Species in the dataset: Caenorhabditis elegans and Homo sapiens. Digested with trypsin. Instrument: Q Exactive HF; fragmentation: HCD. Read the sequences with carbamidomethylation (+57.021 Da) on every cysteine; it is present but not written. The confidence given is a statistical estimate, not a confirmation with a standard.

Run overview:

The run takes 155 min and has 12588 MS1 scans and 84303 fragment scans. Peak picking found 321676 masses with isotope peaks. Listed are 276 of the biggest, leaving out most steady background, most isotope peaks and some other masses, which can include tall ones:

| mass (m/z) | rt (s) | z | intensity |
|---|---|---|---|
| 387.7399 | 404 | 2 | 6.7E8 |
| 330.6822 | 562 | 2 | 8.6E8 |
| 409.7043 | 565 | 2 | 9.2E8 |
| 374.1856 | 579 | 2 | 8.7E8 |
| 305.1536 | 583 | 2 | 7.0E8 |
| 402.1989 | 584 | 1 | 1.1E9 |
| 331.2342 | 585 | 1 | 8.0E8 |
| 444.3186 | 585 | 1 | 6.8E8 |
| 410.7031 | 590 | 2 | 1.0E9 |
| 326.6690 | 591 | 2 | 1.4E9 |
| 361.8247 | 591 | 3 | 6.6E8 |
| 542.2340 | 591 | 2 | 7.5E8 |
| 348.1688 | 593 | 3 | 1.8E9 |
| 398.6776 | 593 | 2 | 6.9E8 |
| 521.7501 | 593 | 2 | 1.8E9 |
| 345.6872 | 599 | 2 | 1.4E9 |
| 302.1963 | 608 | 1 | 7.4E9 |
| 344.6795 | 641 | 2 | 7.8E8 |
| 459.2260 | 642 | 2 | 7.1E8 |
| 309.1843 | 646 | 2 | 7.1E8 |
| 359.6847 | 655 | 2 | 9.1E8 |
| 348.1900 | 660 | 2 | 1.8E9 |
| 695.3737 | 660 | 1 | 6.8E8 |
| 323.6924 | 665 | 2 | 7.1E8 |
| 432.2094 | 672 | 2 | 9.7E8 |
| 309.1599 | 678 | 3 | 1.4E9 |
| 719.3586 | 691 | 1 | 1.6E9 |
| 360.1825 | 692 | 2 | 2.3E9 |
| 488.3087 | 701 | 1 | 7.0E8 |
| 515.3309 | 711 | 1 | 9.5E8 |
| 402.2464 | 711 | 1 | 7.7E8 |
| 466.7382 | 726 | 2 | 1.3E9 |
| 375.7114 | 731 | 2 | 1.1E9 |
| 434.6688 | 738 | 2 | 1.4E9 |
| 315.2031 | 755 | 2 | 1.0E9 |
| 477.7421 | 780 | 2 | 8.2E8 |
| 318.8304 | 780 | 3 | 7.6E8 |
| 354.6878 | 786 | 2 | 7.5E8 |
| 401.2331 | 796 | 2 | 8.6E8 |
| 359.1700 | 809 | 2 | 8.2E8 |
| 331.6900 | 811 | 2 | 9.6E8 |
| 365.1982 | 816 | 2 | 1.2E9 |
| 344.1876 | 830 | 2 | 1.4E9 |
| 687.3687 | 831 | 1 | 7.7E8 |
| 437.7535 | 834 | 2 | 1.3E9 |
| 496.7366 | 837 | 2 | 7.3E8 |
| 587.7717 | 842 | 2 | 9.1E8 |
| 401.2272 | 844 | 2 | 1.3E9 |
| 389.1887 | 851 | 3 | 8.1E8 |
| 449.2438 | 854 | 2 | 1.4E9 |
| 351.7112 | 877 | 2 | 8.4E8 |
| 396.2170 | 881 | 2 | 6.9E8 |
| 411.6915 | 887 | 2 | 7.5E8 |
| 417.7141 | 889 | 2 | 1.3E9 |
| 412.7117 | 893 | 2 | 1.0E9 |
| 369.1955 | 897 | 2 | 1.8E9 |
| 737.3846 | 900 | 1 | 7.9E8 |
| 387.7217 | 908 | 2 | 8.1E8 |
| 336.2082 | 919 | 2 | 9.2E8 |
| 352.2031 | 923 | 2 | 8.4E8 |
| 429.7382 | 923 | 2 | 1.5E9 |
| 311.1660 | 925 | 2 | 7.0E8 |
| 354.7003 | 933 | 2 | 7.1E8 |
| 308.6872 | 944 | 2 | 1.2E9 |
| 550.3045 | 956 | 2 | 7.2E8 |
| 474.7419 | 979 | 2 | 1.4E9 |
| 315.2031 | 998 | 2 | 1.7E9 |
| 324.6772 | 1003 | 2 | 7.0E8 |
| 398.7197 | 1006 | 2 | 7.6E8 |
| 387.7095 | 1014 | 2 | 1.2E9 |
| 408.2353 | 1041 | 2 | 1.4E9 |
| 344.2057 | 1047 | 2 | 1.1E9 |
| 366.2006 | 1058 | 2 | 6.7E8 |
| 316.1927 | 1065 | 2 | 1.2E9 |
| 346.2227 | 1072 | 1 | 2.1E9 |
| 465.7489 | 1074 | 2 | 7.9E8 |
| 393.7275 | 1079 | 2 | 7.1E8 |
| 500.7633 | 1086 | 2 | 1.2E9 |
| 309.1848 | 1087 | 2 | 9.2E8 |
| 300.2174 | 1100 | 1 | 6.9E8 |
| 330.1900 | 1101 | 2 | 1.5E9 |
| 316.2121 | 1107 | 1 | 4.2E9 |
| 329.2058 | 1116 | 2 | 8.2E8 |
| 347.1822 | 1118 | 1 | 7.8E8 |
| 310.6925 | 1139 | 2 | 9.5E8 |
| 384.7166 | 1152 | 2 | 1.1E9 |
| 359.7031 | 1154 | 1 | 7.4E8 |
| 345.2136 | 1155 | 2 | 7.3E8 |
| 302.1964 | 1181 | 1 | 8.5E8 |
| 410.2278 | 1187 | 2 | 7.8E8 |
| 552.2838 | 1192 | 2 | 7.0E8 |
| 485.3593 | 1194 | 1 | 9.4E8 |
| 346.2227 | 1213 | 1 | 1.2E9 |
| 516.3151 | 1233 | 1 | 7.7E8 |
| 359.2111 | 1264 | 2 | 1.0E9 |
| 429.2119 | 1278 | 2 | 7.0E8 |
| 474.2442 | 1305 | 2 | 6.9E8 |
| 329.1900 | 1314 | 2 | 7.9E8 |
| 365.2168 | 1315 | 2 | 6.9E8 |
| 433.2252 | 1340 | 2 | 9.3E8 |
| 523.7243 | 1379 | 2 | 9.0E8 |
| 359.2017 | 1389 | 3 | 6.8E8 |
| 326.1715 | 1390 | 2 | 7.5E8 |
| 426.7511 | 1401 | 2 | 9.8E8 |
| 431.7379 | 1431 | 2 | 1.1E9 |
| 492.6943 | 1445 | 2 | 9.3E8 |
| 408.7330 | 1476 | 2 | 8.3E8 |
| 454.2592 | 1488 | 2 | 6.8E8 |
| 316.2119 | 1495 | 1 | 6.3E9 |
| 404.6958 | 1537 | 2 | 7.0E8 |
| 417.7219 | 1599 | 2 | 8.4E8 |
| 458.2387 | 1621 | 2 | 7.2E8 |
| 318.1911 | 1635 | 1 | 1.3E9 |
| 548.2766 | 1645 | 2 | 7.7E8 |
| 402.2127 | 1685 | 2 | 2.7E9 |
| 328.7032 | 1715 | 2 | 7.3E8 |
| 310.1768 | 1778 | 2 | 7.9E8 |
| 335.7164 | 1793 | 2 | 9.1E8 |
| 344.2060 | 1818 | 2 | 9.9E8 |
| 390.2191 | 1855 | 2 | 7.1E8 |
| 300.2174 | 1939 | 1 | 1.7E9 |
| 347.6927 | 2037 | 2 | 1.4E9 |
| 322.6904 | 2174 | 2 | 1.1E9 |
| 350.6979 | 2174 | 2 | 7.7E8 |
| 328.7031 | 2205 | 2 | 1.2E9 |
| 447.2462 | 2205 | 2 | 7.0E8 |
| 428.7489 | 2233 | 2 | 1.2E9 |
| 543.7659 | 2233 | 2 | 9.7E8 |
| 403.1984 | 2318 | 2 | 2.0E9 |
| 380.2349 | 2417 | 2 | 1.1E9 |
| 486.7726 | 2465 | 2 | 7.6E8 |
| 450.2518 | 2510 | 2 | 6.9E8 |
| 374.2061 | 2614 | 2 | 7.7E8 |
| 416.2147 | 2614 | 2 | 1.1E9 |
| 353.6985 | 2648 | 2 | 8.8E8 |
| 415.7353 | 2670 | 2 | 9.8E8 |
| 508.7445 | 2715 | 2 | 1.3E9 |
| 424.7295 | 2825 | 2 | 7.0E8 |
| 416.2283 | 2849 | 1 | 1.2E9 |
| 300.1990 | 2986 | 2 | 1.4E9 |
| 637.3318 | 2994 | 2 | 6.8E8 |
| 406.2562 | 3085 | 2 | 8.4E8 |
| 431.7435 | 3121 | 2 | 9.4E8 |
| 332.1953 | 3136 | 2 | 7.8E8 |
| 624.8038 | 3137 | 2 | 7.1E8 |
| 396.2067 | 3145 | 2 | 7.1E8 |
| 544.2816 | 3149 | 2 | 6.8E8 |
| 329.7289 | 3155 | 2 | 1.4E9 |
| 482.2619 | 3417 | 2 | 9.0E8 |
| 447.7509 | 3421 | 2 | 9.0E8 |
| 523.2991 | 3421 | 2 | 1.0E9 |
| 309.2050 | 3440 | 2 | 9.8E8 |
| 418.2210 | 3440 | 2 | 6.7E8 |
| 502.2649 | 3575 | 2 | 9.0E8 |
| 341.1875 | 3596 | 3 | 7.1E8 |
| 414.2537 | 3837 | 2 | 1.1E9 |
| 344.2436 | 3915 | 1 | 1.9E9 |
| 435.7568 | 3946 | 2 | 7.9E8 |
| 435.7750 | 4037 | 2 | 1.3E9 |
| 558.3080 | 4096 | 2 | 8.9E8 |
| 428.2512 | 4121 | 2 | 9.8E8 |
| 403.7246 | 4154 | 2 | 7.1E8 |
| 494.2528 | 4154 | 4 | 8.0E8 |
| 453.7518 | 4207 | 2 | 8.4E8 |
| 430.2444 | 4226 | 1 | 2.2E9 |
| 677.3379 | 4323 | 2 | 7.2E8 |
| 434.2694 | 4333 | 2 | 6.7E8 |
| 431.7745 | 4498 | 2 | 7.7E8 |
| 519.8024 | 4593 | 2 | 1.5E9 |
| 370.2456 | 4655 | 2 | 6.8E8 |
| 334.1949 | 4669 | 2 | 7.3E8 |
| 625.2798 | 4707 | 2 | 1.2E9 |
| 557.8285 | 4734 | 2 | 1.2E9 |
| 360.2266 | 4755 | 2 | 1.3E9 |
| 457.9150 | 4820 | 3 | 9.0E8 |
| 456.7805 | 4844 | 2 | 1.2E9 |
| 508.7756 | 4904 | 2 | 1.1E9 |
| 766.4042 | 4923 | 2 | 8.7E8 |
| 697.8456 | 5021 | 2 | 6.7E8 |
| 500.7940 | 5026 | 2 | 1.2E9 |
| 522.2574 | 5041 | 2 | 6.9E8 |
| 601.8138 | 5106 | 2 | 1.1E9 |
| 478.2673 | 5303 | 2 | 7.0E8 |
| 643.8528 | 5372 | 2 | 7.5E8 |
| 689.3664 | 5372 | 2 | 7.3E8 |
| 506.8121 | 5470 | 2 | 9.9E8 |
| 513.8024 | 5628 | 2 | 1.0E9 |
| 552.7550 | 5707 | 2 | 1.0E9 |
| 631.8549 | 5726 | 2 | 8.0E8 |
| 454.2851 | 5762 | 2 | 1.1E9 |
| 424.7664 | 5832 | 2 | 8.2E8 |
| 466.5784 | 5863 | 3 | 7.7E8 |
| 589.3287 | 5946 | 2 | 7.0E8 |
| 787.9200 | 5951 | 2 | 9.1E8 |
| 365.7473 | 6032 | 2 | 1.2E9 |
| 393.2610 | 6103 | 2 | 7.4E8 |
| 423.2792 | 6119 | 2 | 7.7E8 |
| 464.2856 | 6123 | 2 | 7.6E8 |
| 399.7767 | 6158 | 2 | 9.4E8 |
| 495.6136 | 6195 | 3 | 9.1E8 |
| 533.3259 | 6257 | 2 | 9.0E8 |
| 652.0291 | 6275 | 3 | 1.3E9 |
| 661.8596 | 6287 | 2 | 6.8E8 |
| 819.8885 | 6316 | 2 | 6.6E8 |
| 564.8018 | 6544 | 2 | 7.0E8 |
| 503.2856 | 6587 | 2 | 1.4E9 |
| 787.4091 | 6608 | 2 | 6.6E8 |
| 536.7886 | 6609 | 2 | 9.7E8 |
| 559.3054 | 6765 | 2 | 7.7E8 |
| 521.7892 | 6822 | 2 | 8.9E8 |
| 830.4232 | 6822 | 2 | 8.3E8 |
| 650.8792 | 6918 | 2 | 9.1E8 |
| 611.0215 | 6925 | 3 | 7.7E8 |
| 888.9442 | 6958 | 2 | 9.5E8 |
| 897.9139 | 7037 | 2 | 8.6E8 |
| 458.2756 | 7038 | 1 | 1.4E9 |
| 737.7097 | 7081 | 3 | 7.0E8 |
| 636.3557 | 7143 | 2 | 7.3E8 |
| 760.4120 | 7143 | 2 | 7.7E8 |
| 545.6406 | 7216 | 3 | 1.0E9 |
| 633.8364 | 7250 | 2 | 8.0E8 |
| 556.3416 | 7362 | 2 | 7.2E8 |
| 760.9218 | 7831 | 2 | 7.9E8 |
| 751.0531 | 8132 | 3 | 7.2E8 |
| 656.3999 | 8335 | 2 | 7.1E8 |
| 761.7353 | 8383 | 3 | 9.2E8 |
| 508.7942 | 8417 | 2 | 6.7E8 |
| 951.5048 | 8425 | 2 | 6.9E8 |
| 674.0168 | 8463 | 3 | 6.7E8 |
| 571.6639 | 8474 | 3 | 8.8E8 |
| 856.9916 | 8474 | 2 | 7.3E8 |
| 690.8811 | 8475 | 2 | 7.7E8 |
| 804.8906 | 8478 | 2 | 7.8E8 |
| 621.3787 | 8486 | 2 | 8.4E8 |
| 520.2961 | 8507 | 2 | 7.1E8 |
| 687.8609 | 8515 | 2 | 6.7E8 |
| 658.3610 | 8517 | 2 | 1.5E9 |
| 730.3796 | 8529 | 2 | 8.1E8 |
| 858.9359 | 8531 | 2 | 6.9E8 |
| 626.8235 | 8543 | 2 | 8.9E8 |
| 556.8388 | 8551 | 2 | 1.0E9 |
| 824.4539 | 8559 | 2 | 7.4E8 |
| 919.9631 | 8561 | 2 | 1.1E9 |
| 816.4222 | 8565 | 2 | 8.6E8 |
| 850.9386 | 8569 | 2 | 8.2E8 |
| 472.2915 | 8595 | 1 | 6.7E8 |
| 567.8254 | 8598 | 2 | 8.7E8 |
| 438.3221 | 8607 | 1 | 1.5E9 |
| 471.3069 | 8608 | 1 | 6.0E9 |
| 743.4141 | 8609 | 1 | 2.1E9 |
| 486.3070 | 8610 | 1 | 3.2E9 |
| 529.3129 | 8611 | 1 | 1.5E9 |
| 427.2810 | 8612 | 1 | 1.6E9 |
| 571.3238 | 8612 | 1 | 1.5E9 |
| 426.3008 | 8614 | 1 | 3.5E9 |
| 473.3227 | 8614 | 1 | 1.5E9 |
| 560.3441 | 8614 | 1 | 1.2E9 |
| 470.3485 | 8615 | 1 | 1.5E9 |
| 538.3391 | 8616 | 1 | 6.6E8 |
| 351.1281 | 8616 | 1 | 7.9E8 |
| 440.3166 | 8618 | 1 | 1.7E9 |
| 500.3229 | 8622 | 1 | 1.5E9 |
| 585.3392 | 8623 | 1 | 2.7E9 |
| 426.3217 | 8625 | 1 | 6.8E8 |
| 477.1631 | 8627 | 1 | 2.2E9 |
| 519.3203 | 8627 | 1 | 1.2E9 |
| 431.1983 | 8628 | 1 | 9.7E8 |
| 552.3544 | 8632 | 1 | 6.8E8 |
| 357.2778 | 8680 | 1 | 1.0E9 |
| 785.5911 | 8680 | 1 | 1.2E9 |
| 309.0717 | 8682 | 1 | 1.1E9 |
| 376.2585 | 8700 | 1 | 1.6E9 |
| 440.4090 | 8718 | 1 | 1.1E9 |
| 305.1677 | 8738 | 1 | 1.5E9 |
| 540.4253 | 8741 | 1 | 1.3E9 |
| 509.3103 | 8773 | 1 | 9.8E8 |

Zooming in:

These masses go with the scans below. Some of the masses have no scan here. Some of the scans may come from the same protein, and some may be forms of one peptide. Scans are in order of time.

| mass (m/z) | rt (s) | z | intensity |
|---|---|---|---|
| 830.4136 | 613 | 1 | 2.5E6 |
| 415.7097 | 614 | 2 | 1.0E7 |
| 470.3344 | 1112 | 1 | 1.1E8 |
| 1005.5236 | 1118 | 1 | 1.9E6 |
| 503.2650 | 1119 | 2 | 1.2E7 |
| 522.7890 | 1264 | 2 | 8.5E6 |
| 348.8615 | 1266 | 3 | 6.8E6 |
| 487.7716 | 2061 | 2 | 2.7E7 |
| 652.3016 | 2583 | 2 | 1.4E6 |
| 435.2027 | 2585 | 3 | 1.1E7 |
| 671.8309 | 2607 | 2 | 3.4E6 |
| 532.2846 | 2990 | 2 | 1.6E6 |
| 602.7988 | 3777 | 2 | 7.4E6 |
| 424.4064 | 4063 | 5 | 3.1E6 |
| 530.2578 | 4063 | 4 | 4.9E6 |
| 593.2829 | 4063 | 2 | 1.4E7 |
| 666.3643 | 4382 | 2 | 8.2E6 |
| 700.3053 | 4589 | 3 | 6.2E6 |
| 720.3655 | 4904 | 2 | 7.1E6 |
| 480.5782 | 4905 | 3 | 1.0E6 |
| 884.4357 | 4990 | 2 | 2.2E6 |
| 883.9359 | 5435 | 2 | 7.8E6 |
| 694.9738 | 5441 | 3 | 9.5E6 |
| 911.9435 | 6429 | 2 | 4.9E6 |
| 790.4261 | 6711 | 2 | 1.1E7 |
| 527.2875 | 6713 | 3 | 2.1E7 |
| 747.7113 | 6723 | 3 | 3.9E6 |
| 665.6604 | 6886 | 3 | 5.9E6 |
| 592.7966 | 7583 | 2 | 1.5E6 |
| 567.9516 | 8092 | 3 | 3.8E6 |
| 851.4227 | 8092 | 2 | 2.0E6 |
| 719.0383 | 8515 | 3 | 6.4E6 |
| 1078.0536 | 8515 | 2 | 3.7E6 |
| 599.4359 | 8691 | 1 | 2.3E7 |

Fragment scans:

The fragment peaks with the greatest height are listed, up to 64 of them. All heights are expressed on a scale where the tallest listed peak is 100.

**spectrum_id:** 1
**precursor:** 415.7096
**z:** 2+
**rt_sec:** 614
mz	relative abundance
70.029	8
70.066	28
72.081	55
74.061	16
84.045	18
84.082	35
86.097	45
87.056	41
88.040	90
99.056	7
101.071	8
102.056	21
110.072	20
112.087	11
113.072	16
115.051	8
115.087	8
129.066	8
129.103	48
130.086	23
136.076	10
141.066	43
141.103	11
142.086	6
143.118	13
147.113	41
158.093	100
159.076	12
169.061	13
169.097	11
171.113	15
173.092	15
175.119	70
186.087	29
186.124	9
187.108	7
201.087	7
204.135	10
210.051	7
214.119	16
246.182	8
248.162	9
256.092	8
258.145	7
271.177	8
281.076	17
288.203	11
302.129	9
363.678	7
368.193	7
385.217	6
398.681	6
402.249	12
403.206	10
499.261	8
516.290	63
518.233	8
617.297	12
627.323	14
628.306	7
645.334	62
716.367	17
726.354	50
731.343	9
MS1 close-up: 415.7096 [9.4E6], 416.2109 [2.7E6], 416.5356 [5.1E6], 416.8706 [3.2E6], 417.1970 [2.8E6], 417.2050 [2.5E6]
Peaks accounted for: 158.093 a2 | 175.119 y1 | 516.290 y4 | 645.334 y5 | 86.097 imm. L/I | 87.056 a1 | 186.087 b2 | 102.056 imm. E | 84.045 imm. E-H2O | 716.367 y6 | 627.323 y5-H2O | 169.061 b2-NH3 | 402.249 y3 | 112.087 imm. R-NH3 | 288.203 y2 | 499.261 y4-NH3 | 271.177 y2-NH3 | 628.306 y5-NH3 | 385.217 y3-NH3
Hits:
1) NAENNLR - 0.99
From: Spectrin beta chain (unc-70, E0AHA7)

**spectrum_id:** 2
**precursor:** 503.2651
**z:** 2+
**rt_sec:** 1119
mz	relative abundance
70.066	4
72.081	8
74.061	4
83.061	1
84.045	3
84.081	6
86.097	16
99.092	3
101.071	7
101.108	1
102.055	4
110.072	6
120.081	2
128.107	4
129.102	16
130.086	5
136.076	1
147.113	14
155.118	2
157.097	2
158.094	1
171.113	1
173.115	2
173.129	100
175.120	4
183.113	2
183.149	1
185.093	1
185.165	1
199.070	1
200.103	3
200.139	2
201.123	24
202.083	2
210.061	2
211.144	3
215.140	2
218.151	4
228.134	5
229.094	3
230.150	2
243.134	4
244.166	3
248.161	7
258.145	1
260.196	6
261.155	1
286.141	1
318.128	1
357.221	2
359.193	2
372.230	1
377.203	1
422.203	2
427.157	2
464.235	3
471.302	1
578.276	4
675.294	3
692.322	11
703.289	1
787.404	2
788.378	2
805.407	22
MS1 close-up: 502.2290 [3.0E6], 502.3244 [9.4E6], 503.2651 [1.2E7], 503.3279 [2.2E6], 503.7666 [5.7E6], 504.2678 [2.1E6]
Peaks accounted for: 173.129 a2 | 201.123 b2 | 805.407 y7 | 86.097 imm. L/I | 129.102 y1-H2O | 147.113 y1 | 692.322 y6 | 72.081 imm. V | 248.161 y2 | 84.081 imm. K-NH3 | 228.134 internal LN | 130.086 y1-NH3 | 578.276 y5 | 74.061 a1 | 102.055 imm. E | 464.235 y4 | 84.045 imm. E-H2O | 675.294 y6-NH3 | 229.094 internal NN | 359.193 y3-H2O | 230.150 y2-H2O | 788.378 y7-NH3 | 183.113 b2-H2O | 200.139 internal LN-CO | 202.083 internal NS | 101.108 imm. K | 377.203 y3 | 318.128 internal SET
Hits:
1) TVLNNSETK - 0.99
From: RING-type domain-containing protein (rcs-1, A8WFJ8)

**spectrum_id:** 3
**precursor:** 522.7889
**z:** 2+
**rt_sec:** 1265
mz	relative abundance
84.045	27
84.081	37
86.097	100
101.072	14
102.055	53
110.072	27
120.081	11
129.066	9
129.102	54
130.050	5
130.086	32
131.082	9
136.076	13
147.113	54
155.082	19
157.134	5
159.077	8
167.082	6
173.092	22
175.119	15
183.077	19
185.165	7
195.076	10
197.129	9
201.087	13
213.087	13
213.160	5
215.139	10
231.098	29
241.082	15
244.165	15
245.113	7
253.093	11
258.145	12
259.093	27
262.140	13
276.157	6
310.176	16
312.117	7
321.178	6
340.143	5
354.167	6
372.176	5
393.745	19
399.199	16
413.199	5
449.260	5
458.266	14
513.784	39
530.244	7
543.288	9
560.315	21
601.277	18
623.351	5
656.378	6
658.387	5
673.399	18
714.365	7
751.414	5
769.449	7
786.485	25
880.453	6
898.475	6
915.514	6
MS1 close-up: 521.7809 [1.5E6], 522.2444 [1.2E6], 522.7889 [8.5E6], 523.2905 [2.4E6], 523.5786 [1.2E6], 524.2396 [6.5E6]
Peaks accounted for: 86.097 imm. L/I | 129.102 y1-H2O | 147.113 y1 | 102.055 a1 | 513.784 precursor-H2O 2+ | 84.081 imm. K-NH3 | 130.086 y1-NH3 | 231.098 a2 | 259.093 b2 | 84.045 imm. E-H2O | 786.485 y6 | 560.315 y4 | 393.745 y6 2+ | 673.399 y5 | 241.082 b2-H2O | 458.266 y7 2+ | 101.072 imm. Q | 258.145 y2-H2O | 543.288 y4-NH3 | 769.449 y6-NH3 | 656.378 y5-NH3 | 354.167 b3-H2O | 898.475 b7 | 880.453 b7-H2O | 276.157 y2 | 915.514 y7 | 623.351 b5-H2O | 449.260 y7-H2O 2+ | 372.176 b3 | 751.414 b6-H2O
Hits:
1) EELIRQEK - 0.99
From: Spectrin beta chain (unc-70, E0AHA7)

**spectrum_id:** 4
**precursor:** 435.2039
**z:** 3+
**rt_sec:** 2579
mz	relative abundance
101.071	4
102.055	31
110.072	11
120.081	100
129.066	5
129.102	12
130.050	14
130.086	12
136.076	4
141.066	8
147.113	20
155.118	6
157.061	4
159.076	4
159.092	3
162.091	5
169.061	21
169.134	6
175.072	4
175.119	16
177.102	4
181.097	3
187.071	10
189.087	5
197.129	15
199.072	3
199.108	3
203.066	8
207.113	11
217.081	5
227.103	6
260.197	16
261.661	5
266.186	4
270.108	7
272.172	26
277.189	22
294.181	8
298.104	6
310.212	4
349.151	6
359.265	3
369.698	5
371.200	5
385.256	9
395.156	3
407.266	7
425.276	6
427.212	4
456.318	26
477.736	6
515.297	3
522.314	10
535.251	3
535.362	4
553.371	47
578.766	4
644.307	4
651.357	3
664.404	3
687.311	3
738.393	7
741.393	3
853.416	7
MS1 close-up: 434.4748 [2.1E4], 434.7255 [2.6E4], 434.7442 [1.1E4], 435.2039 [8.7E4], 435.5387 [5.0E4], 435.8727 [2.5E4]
Peaks accounted for: 120.081 imm. F | 102.055 imm. E | 272.172 y2 | 175.119 y1 | 207.113 a2 | 110.072 imm. H | 522.314 y4 | 385.256 y3 | 738.393 y6 | 853.416 y7 | 477.736 y8 2+ | 261.661 y4 2+ | 369.698 y6 2+ | 427.212 y7 2+ | 578.766 y10 2+ | 535.251 y9 2+ | 651.357 y5
Hits:
1) FSDTDSEHIPR - 0.99
From: RING-type domain-containing protein (rcs-1, A8WFJ8)

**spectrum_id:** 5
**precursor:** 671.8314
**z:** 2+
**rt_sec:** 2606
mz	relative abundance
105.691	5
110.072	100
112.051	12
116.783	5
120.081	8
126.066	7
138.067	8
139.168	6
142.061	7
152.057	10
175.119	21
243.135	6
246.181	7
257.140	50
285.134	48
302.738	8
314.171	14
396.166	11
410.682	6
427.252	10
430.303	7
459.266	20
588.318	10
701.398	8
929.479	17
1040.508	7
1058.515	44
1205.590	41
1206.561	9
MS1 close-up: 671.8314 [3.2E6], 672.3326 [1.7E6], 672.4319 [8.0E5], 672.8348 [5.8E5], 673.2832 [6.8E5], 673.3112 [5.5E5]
Peaks accounted for: 110.072 imm. H | 257.140 a2 | 285.134 b2 | 1058.515 y9 | 1205.590 y10 | 175.119 y1 | 459.266 y4 | 929.479 y8 | 396.166 b3-H2O | 120.081 imm. F | 701.398 y6 | 1040.508 y9-H2O | 243.135 internal LE
Hits:
1) HFENNLEGVQR - 0.99
From: Spectrin beta chain (unc-70, E0AHA7)

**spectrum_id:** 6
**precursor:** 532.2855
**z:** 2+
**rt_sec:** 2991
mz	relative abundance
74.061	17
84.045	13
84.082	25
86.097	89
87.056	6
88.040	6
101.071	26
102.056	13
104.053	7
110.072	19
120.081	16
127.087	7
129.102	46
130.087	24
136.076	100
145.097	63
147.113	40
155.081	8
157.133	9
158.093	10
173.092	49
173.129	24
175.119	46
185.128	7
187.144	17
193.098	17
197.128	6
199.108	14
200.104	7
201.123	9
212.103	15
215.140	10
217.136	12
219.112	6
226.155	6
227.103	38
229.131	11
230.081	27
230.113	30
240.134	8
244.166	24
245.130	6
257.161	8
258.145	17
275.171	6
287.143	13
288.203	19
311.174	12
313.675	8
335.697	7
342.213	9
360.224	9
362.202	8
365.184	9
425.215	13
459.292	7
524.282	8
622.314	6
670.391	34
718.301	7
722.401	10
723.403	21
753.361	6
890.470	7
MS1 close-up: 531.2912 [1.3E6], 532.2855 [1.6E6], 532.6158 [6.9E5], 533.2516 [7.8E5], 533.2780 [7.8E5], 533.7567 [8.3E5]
Peaks accounted for: 136.076 imm. Y | 145.097 a2 | 173.092 b2 | 129.102 y1-H2O | 147.113 y1 | 670.391 y6 | 230.113 b3 | 84.082 imm. K-NH3 | 130.087 y1-NH3 | 74.061 a1 | 212.103 b3-H2O | 425.215 internal PNVN | 311.174 internal PNV | 342.213 y3-H2O | 360.224 y3 | 524.282 internal PNVNV | 155.081 b2-H2O | 459.292 y4 | 335.697 y6 2+ | 890.470 y8 | 87.056 imm. N
Hits:
1) TAGYPNVNVK via the M+1 peak - 0.99
From: Spectrin beta chain (unc-70, E0AHA7)

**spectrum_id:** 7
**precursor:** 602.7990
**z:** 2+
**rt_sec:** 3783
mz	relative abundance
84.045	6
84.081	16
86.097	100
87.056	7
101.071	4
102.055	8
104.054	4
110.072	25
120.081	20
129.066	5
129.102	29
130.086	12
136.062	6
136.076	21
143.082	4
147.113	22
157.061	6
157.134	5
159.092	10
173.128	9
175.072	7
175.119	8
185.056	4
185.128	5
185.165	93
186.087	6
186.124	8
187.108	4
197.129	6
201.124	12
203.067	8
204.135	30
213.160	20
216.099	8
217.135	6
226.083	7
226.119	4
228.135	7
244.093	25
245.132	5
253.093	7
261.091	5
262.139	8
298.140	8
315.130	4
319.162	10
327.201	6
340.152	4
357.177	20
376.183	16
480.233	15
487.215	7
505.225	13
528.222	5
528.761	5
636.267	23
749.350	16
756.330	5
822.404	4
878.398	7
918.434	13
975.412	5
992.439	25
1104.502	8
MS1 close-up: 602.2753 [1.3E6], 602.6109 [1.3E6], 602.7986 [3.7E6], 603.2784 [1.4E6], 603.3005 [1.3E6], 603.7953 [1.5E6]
Peaks accounted for: 86.097 imm. L/I | 185.165 a2 | 129.102 y1-H2O | 992.439 y8 | 244.093 internal NE | 636.267 y5 | 147.113 y1 | 213.160 b2 | 357.177 internal INE | 84.081 imm. K-NH3 | 749.350 y6 | 376.183 y3 | 505.225 y4 | 130.086 y1-NH3 | 216.099 internal NE-CO | 262.139 y2 | 102.055 imm. E | 878.398 y7 | 87.056 imm. N | 487.215 y4-H2O | 228.135 internal IN | 226.083 internal NE-H2O | 327.201 b3 | 84.045 imm. E-H2O | 975.412 y8-NH3 | 261.091 internal ME | 245.132 internal LM | 104.054 imm. M
Hits:
1) VINELMENDK - 0.99
From: Spectrin beta chain (unc-70, E0AHA7)

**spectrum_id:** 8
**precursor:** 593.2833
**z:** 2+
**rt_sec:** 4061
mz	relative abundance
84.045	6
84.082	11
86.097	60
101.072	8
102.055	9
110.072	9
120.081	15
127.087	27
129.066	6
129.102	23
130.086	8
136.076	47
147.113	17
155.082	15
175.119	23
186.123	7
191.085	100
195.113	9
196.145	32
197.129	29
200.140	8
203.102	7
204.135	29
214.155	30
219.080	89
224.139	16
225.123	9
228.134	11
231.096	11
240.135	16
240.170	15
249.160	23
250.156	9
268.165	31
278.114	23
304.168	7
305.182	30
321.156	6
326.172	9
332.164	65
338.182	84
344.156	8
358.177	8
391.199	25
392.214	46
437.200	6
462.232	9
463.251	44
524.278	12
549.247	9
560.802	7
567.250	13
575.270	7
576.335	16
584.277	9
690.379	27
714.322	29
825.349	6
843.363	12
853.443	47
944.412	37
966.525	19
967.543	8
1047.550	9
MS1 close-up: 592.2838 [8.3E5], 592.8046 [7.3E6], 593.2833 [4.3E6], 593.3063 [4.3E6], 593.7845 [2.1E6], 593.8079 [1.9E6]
Peaks accounted for: 338.182 y2 | 86.097 imm. L/I | 136.076 imm. Y | 944.412 y7 | 214.155 a2 | 714.322 y5 | 175.119 y1 | 224.139 b2-H2O | 120.081 imm. F | 567.250 y4 | 843.363 y6 | 584.277 precursor-H2O 2+ | 102.055 imm. E | 549.247 y4-H2O | 326.172 b3-NH3 | 225.123 b2-NH3 | 101.072 a1 | 84.045 imm. E-H2O | 825.349 y6-H2O | 321.156 y2-NH3
Hits:
1) QLTEFNDYR - 0.99
From: Spectrin beta chain (unc-70, E0AHA7)
Apparently also in the isolation window: M(ox)ALYNIASTGK/2 at m/z 592.80, with 147.113 y1 | 204.135 y2 | 219.080 b2 | 305.182 y3 | 332.164 b3 | 392.214 y4 | 463.251 y5 | 576.335 y6 | 690.379 y7 | 853.443 y8 | 966.525 y9

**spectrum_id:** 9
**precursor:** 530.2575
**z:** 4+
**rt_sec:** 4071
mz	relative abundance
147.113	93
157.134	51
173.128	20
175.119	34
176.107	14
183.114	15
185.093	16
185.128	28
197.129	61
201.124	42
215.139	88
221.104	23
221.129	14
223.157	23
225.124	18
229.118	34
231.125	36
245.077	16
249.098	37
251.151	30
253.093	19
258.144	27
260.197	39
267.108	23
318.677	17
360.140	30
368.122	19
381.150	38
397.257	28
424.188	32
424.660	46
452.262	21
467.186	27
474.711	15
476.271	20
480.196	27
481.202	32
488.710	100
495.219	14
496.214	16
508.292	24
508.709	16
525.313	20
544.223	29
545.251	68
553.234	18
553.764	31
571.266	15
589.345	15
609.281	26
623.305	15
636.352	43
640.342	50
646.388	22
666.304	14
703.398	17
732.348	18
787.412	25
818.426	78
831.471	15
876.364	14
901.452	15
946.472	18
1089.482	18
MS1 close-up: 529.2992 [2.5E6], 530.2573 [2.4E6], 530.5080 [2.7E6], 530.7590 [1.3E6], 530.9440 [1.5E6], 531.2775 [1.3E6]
Peaks accounted for: 488.710 b8 2+ | 147.113 y1 | 545.251 b9 2+ | 640.342 y5 | 260.197 y2 | 381.150 internal DQH | 424.188 b7 2+ | 481.202 internal VHDE | 397.257 y3 | 467.186 internal HDDV | 480.196 b8-NH3 2+ | 609.281 b10 2+ | 787.412 y6 | 508.292 y4-NH3 | 525.313 y4 | 368.122 internal HDD | 732.348 b6 | 496.214 b4 | 901.452 y7 | 666.304 b11 2+ | 495.219 internal HDEL
Hits:
1) KHDDVHDELQNFDQHIK - 0.99
From: Spectrin beta chain (unc-70, E0AHA7)

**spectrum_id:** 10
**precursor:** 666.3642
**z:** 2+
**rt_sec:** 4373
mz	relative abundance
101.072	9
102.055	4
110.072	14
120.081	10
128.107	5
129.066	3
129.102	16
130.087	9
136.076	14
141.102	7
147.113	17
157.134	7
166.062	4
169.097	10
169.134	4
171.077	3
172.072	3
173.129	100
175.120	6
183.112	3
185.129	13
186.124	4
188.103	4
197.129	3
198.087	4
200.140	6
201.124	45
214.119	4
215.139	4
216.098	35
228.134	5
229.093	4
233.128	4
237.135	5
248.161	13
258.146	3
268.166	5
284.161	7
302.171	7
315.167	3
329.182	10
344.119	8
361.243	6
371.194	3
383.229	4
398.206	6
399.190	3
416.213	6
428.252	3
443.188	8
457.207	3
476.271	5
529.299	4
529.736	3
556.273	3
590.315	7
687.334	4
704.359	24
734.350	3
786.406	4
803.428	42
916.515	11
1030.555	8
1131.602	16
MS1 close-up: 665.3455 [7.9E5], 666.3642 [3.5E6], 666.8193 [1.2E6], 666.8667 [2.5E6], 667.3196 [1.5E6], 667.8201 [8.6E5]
Peaks accounted for: 173.129 a2 | 201.124 b2 | 803.428 y7 | 216.098 internal TN | 704.359 y6 | 147.113 y1 | 129.102 y1-H2O | 1131.602 y10 | 248.161 y2 | 916.515 y8 | 329.182 internal TNI | 130.087 y1-NH3 | 344.119 internal NND | 1030.555 y9 | 443.188 internal VNND | 590.315 y5 | 302.171 b3 | 284.161 b3-H2O | 200.140 internal NI-CO | 398.206 b4-H2O | 416.213 b4 | 361.243 y3 | 228.134 internal NI | 476.271 y4 | 229.093 internal NN | 198.087 internal TN-H2O | 529.299 b5 | 215.139 internal IT | 687.334 y6-NH3 | 786.406 y7-NH3 | 186.124 internal VN-CO | 188.103 internal TN-CO | 214.119 internal VN | 428.252 internal VTNI | 399.190 b4-NH3 | 457.207 internal NNDI | 183.112 b2-H2O | 197.129 internal IT-H2O | 315.167 internal VTN
Hits:
1) TVTNIVNNDITK - 0.99
From: RING-type domain-containing protein (rcs-1, A8WFJ8)

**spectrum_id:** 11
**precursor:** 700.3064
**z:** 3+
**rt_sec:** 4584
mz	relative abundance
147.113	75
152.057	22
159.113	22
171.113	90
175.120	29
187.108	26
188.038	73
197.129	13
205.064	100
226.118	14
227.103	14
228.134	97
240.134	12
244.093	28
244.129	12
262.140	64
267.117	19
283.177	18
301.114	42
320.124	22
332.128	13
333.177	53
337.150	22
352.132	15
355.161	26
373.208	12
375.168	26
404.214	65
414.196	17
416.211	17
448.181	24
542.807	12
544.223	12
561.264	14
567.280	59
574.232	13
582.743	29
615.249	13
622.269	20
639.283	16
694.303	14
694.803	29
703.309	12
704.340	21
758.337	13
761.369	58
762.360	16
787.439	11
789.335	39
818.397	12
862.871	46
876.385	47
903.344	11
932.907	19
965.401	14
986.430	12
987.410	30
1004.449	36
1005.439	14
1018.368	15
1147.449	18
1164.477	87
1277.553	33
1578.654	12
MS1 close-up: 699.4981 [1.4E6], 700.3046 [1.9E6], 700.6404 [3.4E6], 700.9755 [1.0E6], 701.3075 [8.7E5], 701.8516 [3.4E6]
Peaks accounted for: 205.064 internal GM(ox) | 228.134 b3 | 171.113 b2 | 1164.477 y10 | 147.113 y1 | 404.214 y4 | 262.140 y2 | 567.280 y5 | 761.369 y7 | 333.177 y3 | 876.385 y8 | 862.871 y15 2+ | 301.114 internal GDQ | 789.335 y14 2+ | 1004.449 y9 | 1277.553 y11 | 987.410 y9-NH3 | 582.743 y10 2+ | 694.803 y12-NH3 2+ | 244.093 internal DQ | 375.168 b4 | 448.181 internal FGDQ | 320.124 internal FGD | 704.340 y6 | 1147.449 y10-NH3 | 414.196 internal GDQL | 639.283 y11 2+ | 352.132 internal GM(ox)F | 694.303 precursor-H2O 3+ | 1005.439 y18-H2O 2+ | 574.232 y10-NH3 2+ | 986.430 y9-H2O | 703.309 y12 2+ | 244.129 y2-H2O
Hits:
1) AVGM(ox)FGDQLCQDGHYAADK - 0.99
From: Spectrin beta chain (unc-70, E0AHA7)

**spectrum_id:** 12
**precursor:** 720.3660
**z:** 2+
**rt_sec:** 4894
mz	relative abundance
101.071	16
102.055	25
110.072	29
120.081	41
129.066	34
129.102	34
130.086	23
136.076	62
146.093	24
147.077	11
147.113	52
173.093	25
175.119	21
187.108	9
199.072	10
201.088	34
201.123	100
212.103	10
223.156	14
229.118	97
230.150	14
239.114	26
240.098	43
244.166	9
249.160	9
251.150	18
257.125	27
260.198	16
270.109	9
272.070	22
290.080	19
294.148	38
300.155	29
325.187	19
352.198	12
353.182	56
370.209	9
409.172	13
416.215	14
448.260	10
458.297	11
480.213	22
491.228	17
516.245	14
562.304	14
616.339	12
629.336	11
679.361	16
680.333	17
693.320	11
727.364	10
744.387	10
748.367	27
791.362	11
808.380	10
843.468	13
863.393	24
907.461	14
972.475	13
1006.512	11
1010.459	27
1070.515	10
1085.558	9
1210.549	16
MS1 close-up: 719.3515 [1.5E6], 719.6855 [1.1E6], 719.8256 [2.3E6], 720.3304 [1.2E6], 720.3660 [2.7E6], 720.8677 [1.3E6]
Peaks accounted for: 136.076 imm. Y | 353.182 b3-NH3 | 147.113 y1 | 240.098 b2-NH3 | 294.148 y2 | 129.102 y1-H2O | 257.125 b2 | 239.114 b2-H2O | 130.086 y1-NH3 | 480.213 y4 | 680.333 y6 | 101.071 a1 | 230.150 y2-CH4SO | 516.245 b4-NH3 | 907.461 y8 | 416.215 y4-CH4SO | 409.172 y3 | 352.198 b3-H2O | 791.362 y7-NH3 | 808.380 y7 | 744.387 y7-CH4SO | 1070.515 y9 | 370.209 b3
Hits:
1) QQLYVQSIADM(ox)K - 0.99
From: Spectrin beta chain (unc-70, E0AHA7)
Apparently also in the isolation window: VEAEFDGENGMIK/2 at m/z 719.83, with 229.118 b2 | 260.198 y2 | 300.155 b3 | 448.260 y4 | 562.304 y5 | 748.367 y7 | 863.393 y8 | 1010.459 y9 | 1210.549 y11

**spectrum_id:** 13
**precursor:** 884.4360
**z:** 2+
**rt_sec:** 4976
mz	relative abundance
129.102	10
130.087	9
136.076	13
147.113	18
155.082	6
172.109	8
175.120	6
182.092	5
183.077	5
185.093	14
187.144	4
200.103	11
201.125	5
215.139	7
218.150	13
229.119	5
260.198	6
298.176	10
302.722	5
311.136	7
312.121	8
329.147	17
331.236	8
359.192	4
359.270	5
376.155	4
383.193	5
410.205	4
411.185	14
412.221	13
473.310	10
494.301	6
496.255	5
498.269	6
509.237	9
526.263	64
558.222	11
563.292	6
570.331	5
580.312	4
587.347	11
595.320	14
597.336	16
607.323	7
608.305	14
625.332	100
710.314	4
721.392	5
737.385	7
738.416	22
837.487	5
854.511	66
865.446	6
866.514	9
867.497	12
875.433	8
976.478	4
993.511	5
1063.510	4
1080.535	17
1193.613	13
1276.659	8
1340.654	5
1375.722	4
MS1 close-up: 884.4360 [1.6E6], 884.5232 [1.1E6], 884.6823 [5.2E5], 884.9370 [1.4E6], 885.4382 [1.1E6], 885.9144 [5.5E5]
Peaks accounted for: 147.113 y1 | 1080.535 y9 | 329.147 b3 | 411.185 b4-NH3 | 136.076 imm. Y | 1193.613 y10 | 218.150 y2 | 200.103 b2 | 558.222 b5-NH3 | 129.102 y1-H2O | 130.087 y1-NH3 | 312.121 b3-NH3 | 875.433 precursor-H2O 2+ | 331.236 y3 | 1276.659 y11-CH4SO | 172.109 a2 | 311.136 b3-H2O | 737.385 y6 | 494.301 y4 | 865.446 y7 | 1340.654 y11 | 183.077 b2-NH3 | 993.511 y8 | 201.125 y2-NH3 | 182.092 b2-H2O | 410.205 b4-H2O | 1375.722 y12-CH4SO | 976.478 y8-NH3 | 376.155 internal EVM(ox) | 1063.510 y9-NH3
Hits:
1) QAEVM(ox)LSQQENYLAK - 0.99
From: Spectrin beta chain (unc-70, E0AHA7)

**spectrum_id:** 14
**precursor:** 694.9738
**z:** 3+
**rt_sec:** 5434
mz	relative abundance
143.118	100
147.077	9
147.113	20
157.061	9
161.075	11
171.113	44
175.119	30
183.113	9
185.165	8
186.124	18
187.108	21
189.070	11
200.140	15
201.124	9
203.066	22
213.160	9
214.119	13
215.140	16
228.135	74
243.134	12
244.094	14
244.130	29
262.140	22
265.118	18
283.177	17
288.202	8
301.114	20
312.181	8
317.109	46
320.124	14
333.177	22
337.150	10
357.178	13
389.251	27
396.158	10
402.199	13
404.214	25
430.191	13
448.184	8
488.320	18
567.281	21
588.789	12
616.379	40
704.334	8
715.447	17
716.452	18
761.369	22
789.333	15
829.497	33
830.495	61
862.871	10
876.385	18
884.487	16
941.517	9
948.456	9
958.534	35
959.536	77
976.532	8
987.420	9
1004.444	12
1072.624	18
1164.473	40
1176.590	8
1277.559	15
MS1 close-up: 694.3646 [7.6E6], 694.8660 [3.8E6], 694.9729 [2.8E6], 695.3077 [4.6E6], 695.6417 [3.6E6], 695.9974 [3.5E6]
Against scan 11, the neutral mass is about 16.00 Da lighter. The peaks in common include scan 11's y5, y6, y8, y9, y10, y11, y14 2+ and y15 2+.
Peaks accounted for: 143.118 a2 | 228.135 b3 | 171.113 b2 | 1164.473 y10 | 244.130 y2-H2O | 404.214 y4 | 333.177 y3 | 262.140 y2 | 567.281 y5 | 147.113 y1 | 301.114 internal GDQ | 876.385 y8 | 1277.559 y11 | 789.333 y14 2+ | 200.140 a3 | 320.124 internal FGD | 357.178 internal DQL | 1004.444 y9 | 862.871 y15 2+ | 987.420 y9-NH3 | 704.334 y6 | 448.184 internal FGDQ
Hits:
1) AVGMFGDQLCQDGHYAADK - 0.99
From: Spectrin beta chain (unc-70, E0AHA7)
Apparently also in the isolation window: SDNLENVQVTLR/2 at m/z 694.36, with 175.119 y1 | 203.066 b2 | 288.202 y2 | 317.109 b3 | 389.251 y3 | 430.191 b4 | 488.320 y4 | 616.379 y5 | 715.447 y6 | 958.534 y8

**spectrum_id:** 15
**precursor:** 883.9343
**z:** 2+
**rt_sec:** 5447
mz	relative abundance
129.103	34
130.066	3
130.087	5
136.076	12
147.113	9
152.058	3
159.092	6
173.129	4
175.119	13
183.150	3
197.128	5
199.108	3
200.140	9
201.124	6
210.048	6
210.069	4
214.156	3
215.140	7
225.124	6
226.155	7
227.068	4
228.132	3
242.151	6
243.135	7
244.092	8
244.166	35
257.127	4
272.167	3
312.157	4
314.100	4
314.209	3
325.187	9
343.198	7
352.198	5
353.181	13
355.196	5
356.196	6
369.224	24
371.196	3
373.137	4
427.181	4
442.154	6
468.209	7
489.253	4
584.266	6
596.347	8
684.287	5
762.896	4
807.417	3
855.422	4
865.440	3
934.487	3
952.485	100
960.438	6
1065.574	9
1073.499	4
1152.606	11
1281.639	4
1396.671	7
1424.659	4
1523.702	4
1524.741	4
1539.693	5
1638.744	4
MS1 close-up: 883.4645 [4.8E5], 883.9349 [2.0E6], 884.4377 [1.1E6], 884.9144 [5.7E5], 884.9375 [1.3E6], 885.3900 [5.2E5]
Peaks accounted for: 952.485 y9 | 369.224 y3 | 175.119 y1 | 353.181 b3-H2O | 1152.606 y11 | 200.140 internal NI-CO | 325.187 internal NIP | 1065.574 y10 | 244.092 internal QD | 596.347 y5 | 343.198 a3 | 1396.671 y13 | 468.209 b4-H2O | 243.135 b2 | 215.140 a2 | 584.266 internal PGSDNI | 225.124 b2-H2O | 242.151 internal LQ | 201.124 internal SI | 352.198 y3-NH3 | 355.196 internal SIPG | 684.287 b6-H2O | 173.129 internal SI-CO | 373.137 internal QDE | 855.422 y8 | 1281.639 y12 | 1524.741 y14 | 272.167 y2 | 371.196 b3 | 228.132 internal NI | 934.487 y9-H2O | 214.156 internal LQ-CO
Hits:
1) ELQDESIPGSDNIPPR - 0.99
From: Spectrin beta chain (unc-70, E0AHA7)

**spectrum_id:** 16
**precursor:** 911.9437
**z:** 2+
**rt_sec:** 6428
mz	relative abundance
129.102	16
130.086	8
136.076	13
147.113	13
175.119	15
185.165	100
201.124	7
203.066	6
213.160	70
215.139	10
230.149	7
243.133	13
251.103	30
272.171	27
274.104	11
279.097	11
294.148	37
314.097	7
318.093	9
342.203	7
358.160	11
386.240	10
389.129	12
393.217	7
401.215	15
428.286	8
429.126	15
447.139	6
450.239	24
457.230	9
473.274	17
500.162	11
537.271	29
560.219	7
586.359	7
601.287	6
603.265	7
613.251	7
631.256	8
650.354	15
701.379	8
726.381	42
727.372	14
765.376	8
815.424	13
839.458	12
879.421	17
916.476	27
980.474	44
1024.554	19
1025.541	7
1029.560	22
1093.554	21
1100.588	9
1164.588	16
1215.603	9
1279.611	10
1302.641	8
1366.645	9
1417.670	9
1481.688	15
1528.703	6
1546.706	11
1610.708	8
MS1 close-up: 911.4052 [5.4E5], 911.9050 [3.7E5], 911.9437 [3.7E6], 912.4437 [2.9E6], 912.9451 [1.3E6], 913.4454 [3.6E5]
Peaks accounted for: 185.165 a2 | 213.160 b2 | 980.474 y9 | 294.148 y2 | 537.271 y5 | 916.476 y9-CH4SO | 450.239 y4 | 1029.560 y10-CH4SO | 1093.554 y10 | 879.421 y8 | 473.274 y5-CH4SO | 129.102 y1-H2O | 1164.588 y11 | 1481.688 y14 | 650.354 y6 | 815.424 y8-CH4SO | 147.113 y1 | 243.133 internal LE | 389.129 internal DSDA | 358.160 internal LED | 274.104 internal SDA | 215.139 internal LT | 1279.611 y12 | 386.240 y4-CH4SO | 1100.588 y11-CH4SO | 1366.645 y13 | 457.230 b4 | 318.093 internal DSD | 765.376 y7 | 1610.708 y15 | 701.379 y7-CH4SO | 130.086 y1-NH3 | 586.359 y6-CH4SO | 393.217 y3 | 230.149 y2-CH4SO | 201.124 internal LS | 342.203 b3 | 447.139 internal EDSD | 203.066 internal DS
Hits:
1) VLEDSDALTNDLSGVM(ox)K - 0.99
From: Spectrin beta chain (unc-70, E0AHA7)

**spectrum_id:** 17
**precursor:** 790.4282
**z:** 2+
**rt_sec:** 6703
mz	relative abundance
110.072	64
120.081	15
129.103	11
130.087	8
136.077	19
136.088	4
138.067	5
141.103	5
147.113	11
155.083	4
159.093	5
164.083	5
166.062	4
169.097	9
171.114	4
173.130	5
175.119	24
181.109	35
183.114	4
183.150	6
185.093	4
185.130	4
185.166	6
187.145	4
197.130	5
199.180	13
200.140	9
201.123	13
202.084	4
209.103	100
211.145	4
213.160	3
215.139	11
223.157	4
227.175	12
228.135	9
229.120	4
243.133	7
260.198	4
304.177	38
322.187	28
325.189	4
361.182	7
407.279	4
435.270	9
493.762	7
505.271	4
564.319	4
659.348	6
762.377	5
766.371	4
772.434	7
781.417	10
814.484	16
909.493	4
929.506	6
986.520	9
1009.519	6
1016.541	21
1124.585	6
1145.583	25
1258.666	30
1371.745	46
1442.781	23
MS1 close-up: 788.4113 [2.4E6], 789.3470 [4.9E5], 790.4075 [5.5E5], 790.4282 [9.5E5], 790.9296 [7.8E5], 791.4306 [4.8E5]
Peaks accounted for: 209.103 b2 | 110.072 imm. H | 1371.745 y12 | 304.177 b3-H2O | 181.109 a2 | 1258.666 y11 | 322.187 b3 | 1145.583 y10 | 175.119 y1 | 1442.781 y13 | 1016.541 y9 | 814.484 y7 | 199.180 internal LL-CO | 201.123 internal DI-CO | 227.175 internal LL | 215.139 internal LE-CO | 781.417 precursor-H2O 2+ | 435.270 b4 | 228.135 internal IN | 200.140 internal IN-CO | 361.182 y3 | 243.133 internal LE | 929.506 y8 | 171.114 internal IG | 229.120 internal DI | 564.319 b5 | 766.371 b7 | 185.130 internal AL | 407.279 a4
Hits:
1) HALLESDINIIGER - 0.99
From: Spectrin beta chain (unc-70, E0AHA7)

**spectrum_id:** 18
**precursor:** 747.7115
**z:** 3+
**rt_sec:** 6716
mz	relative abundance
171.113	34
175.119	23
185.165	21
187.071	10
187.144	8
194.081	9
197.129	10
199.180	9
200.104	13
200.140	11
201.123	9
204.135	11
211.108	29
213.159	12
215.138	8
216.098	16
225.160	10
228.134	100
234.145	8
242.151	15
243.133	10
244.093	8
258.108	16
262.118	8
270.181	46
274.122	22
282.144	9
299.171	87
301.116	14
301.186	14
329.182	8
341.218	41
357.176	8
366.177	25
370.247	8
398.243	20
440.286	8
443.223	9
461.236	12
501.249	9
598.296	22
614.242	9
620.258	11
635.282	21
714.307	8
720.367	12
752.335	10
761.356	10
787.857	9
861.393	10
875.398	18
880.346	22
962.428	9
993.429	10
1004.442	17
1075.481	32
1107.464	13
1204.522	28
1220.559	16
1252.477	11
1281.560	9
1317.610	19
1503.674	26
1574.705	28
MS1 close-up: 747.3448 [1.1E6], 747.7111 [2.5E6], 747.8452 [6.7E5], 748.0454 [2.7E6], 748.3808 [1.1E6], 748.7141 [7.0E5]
Peaks accounted for: 228.134 b2 | 299.171 b3 | 270.181 internal AVV | 341.218 internal AVVA | 171.113 internal AV | 1075.481 y9 | 211.108 b2-NH3 | 1204.522 y10 | 1574.705 y14 | 1503.674 y13 | 598.296 y5 | 398.243 b4 | 1317.610 y11 | 875.398 y7 | 1004.442 y8 | 258.108 internal AGE | 216.098 internal EN-CO | 242.151 internal AVA | 200.104 internal QA | 461.236 y4 | 200.140 a2 | 752.335 y13 2+ | 187.071 internal GE | 243.133 internal EL | 761.356 y6 | 282.144 b3-NH3 | 787.857 y14 2+ | 201.123 y2-NH3 | 443.223 y4-H2O | 370.247 a4 | 357.176 internal VAGE | 244.093 internal EN | 329.182 y3-NH3 | 215.138 internal EL-CO
Hits:
1) VQAVVAVAGELEAENYHDQAK - 0.99
From: Spectrin beta chain (unc-70, E0AHA7)

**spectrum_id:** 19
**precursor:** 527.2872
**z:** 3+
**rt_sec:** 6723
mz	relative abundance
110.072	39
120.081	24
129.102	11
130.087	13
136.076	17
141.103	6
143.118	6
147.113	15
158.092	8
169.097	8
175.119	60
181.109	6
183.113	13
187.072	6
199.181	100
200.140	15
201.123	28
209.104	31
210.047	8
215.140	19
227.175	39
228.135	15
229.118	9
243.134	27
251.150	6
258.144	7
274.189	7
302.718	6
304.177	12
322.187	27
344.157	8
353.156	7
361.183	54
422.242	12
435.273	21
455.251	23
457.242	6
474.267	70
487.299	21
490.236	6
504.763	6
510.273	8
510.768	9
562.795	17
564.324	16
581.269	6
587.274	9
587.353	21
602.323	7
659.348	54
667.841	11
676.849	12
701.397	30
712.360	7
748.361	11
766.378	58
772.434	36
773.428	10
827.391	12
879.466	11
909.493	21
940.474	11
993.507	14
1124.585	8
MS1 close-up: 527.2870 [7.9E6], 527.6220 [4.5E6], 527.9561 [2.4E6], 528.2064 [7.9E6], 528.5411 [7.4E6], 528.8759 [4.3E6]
The same neutral mass as scan 17, in a different charge state and at about the same time. Shared peaks include scan 17's b2, b3, b4, b5, b7, y1 and y3.
Peaks accounted for: 199.181 internal LL-CO | 474.267 y4 | 175.119 y1 | 766.378 b7 | 361.183 y3 | 227.175 internal LL | 110.072 imm. H | 209.104 b2 | 701.397 y6 | 201.123 internal DI-CO | 243.134 internal LE | 322.187 b3 | 435.273 b4 | 587.353 y5 | 215.140 internal LE-CO | 564.324 b5 | 228.135 internal IN | 200.140 internal IN-CO | 993.507 b9 | 304.177 b3-H2O | 879.466 b8 | 748.361 b7-H2O | 229.118 internal DI | 344.157 y3-NH3 | 158.092 y1-NH3 | 457.242 y4-NH3 | 187.072 internal GE | 181.109 a2
Hits:
1) HALLESDINIIGER - 0.99
From: Spectrin beta chain (unc-70, E0AHA7)

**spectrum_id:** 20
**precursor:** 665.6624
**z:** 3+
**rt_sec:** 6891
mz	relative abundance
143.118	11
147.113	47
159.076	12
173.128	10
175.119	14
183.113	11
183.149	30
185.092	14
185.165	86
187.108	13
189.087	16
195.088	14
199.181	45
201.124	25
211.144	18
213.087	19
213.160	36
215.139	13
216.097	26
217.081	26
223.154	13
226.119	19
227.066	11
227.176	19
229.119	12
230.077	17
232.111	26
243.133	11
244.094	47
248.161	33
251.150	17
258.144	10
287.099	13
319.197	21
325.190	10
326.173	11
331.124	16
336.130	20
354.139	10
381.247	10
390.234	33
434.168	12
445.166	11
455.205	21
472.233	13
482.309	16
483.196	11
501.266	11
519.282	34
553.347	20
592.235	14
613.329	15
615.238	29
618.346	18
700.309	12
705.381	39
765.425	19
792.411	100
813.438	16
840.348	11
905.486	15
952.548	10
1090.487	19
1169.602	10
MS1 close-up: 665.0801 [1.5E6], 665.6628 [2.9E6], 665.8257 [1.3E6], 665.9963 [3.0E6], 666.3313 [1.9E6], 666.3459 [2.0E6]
Peaks accounted for: 792.411 y8 | 185.165 a2 | 147.113 y1 | 705.381 y7 | 213.160 b2 | 519.282 y5 | 248.161 y2 | 390.234 y4 | 319.197 y3 | 1090.487 b10 | 618.346 y6 | 331.124 internal SQD | 905.486 y9 | 187.108 y4-NH3 2+ | 287.099 internal GND | 434.168 internal DNFG | 445.166 internal SQDN | 501.266 y5-H2O
Hits:
1) LVSQDNFGNDLSSVEAATK - 0.99
From: Spectrin beta chain (unc-70, E0AHA7)

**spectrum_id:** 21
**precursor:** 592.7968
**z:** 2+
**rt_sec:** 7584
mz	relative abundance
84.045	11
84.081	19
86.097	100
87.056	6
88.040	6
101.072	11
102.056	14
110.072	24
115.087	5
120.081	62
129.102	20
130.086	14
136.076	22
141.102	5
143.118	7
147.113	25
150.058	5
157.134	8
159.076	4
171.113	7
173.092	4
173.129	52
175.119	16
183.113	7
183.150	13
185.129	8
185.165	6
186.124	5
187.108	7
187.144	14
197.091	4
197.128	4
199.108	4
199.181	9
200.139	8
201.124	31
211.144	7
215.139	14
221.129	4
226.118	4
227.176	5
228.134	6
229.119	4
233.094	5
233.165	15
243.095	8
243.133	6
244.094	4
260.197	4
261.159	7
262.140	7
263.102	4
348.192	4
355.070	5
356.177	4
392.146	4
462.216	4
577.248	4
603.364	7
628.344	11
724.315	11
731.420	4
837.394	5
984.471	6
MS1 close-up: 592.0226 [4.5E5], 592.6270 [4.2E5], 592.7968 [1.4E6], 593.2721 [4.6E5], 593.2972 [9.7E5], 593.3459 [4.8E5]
Peaks accounted for: 86.097 imm. L/I | 120.081 imm. F | 173.129 a2 | 201.124 b2 | 147.113 y1 | 129.102 y1-H2O | 84.081 imm. K-NH3 | 233.165 internal IF-CO | 102.056 imm. E | 130.086 y1-NH3 | 724.315 y6 | 84.045 imm. E-H2O | 262.140 y2 | 261.159 internal IF | 183.113 b2-H2O | 88.040 imm. D | 984.471 y8 | 837.394 y7 | 263.102 internal FD | 577.248 y5 | 462.216 y4 | 348.192 b3 | 392.146 internal FDE
Hits:
1) SIFIFDEADK - 0.99
From: Torsin-like protein (ooc-5, Q95NU5)

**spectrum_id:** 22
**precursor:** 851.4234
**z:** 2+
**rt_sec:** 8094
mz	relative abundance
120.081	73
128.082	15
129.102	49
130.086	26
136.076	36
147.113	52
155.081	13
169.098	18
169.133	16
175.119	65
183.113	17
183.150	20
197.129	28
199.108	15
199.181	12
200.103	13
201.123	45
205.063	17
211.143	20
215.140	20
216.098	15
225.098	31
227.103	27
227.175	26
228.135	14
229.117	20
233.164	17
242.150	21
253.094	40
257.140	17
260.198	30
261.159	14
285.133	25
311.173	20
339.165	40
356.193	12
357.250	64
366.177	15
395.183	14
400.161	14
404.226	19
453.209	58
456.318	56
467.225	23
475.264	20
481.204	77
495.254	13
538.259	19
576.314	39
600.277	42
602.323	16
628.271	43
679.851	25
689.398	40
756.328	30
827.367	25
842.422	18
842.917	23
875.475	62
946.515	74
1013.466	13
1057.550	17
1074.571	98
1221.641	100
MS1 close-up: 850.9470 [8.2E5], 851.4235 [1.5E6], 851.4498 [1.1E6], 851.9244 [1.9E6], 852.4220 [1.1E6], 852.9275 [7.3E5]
Peaks accounted for: 1221.641 y10 | 1074.571 y9 | 481.204 b4 | 946.515 y8 | 120.081 imm. F | 175.119 y1 | 875.475 y7 | 453.209 a4 | 201.123 a2 | 628.271 b5 | 600.277 a5 | 689.398 y6 | 253.094 internal DH | 576.314 y5 | 225.098 internal DH-CO | 756.328 b6 | 197.129 internal LT-H2O | 679.851 y11 2+ | 827.367 b7 | 285.133 internal HF | 842.917 precursor-NH3 2+ | 475.264 y4 | 229.117 b2 | 215.140 internal LT | 404.226 y3 | 842.422 precursor-H2O 2+ | 1057.550 y9-NH3 | 257.140 internal HF-CO | 602.323 y10-H2O 2+ | 366.177 internal LDH | 400.161 internal DHF | 1013.466 b8 | 200.103 internal QA
Hits:
1) DLDHFQAWLTATQR - 0.99
From: Spectrin beta chain (unc-70, E0AHA7)

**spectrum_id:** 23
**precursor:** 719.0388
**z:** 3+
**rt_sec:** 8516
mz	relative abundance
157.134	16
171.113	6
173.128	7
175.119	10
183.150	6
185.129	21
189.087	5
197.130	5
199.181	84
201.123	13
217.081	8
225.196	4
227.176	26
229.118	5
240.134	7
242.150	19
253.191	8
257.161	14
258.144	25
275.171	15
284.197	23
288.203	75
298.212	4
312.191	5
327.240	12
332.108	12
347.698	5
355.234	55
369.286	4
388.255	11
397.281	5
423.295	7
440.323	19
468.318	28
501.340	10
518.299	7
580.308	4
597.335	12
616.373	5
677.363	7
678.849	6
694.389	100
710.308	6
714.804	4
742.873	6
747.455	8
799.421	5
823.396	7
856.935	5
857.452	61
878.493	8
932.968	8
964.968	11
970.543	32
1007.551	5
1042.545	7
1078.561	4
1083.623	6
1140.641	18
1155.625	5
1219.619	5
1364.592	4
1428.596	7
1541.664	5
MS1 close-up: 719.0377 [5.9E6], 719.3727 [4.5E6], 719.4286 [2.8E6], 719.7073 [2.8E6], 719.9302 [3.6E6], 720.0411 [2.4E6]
Peaks accounted for: 199.181 a2 | 355.234 internal LLQ | 227.176 b2 | 258.144 y2-NH3 | 242.150 internal LGA | 275.171 y2 | 257.161 y2-H2O | 332.108 internal SED | 964.968 y17 2+ | 388.255 y3 | 501.340 y4 | 932.968 y17-CH4SO 2+ | 1042.545 y9-CH4SO | 742.873 y13 2+ | 678.849 y11 2+ | 616.373 y5 | 856.935 y15 2+ | 1155.625 y10-CH4SO | 799.421 b8 | 1219.619 y10
Hits:
1) LLSEDLGAHLM(ox)DVEDLLQK - 0.99
From: Spectrin beta chain (unc-70, E0AHA7)

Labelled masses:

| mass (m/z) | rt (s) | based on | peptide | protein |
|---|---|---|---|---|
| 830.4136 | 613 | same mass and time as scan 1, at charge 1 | NAENNLR | unc-70 |
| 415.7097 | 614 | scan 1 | NAENNLR | unc-70 |
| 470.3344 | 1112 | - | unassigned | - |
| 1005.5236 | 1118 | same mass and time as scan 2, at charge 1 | TVLNNSETK | rcs-1 |
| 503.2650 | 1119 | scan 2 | TVLNNSETK | rcs-1 |
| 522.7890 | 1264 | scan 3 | EELIRQEK | unc-70 |
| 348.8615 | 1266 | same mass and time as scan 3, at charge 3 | EELIRQEK | unc-70 |
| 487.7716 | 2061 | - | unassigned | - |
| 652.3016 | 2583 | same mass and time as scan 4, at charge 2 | FSDTDSEHIPR | rcs-1 |
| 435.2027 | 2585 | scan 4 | FSDTDSEHIPR | rcs-1 |
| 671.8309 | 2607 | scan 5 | HFENNLEGVQR | unc-70 |
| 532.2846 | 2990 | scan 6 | TAGYPNVNVK via the M+1 peak | unc-70 |
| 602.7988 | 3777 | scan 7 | VINELMENDK | unc-70 |
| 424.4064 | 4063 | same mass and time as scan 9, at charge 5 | KHDDVHDELQNFDQHIK | unc-70 |
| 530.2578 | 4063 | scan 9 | KHDDVHDELQNFDQHIK | unc-70 |
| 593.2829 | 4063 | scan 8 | QLTEFNDYR | unc-70 |
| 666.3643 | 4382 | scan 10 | TVTNIVNNDITK | rcs-1 |
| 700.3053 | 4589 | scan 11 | AVGM(ox)FGDQLCQDGHYAADK | unc-70 |
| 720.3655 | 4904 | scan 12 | QQLYVQSIADM(ox)K | unc-70 |
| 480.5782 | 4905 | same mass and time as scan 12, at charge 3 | QQLYVQSIADM(ox)K | unc-70 |
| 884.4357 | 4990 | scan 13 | QAEVM(ox)LSQQENYLAK | unc-70 |
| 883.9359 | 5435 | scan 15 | ELQDESIPGSDNIPPR | unc-70 |
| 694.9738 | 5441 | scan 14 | AVGMFGDQLCQDGHYAADK | unc-70 |
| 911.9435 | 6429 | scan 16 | VLEDSDALTNDLSGVM(ox)K | unc-70 |
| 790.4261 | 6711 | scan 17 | HALLESDINIIGER | unc-70 |
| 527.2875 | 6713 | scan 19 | HALLESDINIIGER | unc-70 |
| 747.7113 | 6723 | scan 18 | VQAVVAVAGELEAENYHDQAK | unc-70 |
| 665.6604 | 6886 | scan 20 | LVSQDNFGNDLSSVEAATK | unc-70 |
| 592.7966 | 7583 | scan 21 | SIFIFDEADK | ooc-5 |
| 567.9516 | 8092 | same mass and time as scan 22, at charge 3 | DLDHFQAWLTATQR | unc-70 |
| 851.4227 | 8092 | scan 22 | DLDHFQAWLTATQR | unc-70 |
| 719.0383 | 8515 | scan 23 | LLSEDLGAHLM(ox)DVEDLLQK | unc-70 |
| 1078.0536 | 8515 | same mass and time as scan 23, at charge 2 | LLSEDLGAHLM(ox)DVEDLLQK | unc-70 |
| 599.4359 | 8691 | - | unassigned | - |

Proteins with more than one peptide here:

- Scans 1, 3, 5, 6, 7, 8, 9, 11, 12, 13, 14, 15, 16, 17, 18, 19, 20, 22 and 23: 17 peptides of Spectrin beta chain (unc-70, E0AHA7). These scans cover residues 242-251, 348-357, 384-403, 467-474, 499-517, 533-553, 606-638, 741-747, 762-777, 844-860, 1036-1052, 1129-1142, 1239-1253, 1286-1304 and 1441-1452 of its 2326 residues.
- Scans 2, 4 and 10: 3 peptides of RING-type domain-containing protein (rcs-1, A8WFJ8). These scans cover residues 13-23, 52-63 and 148-156 of its 302 residues.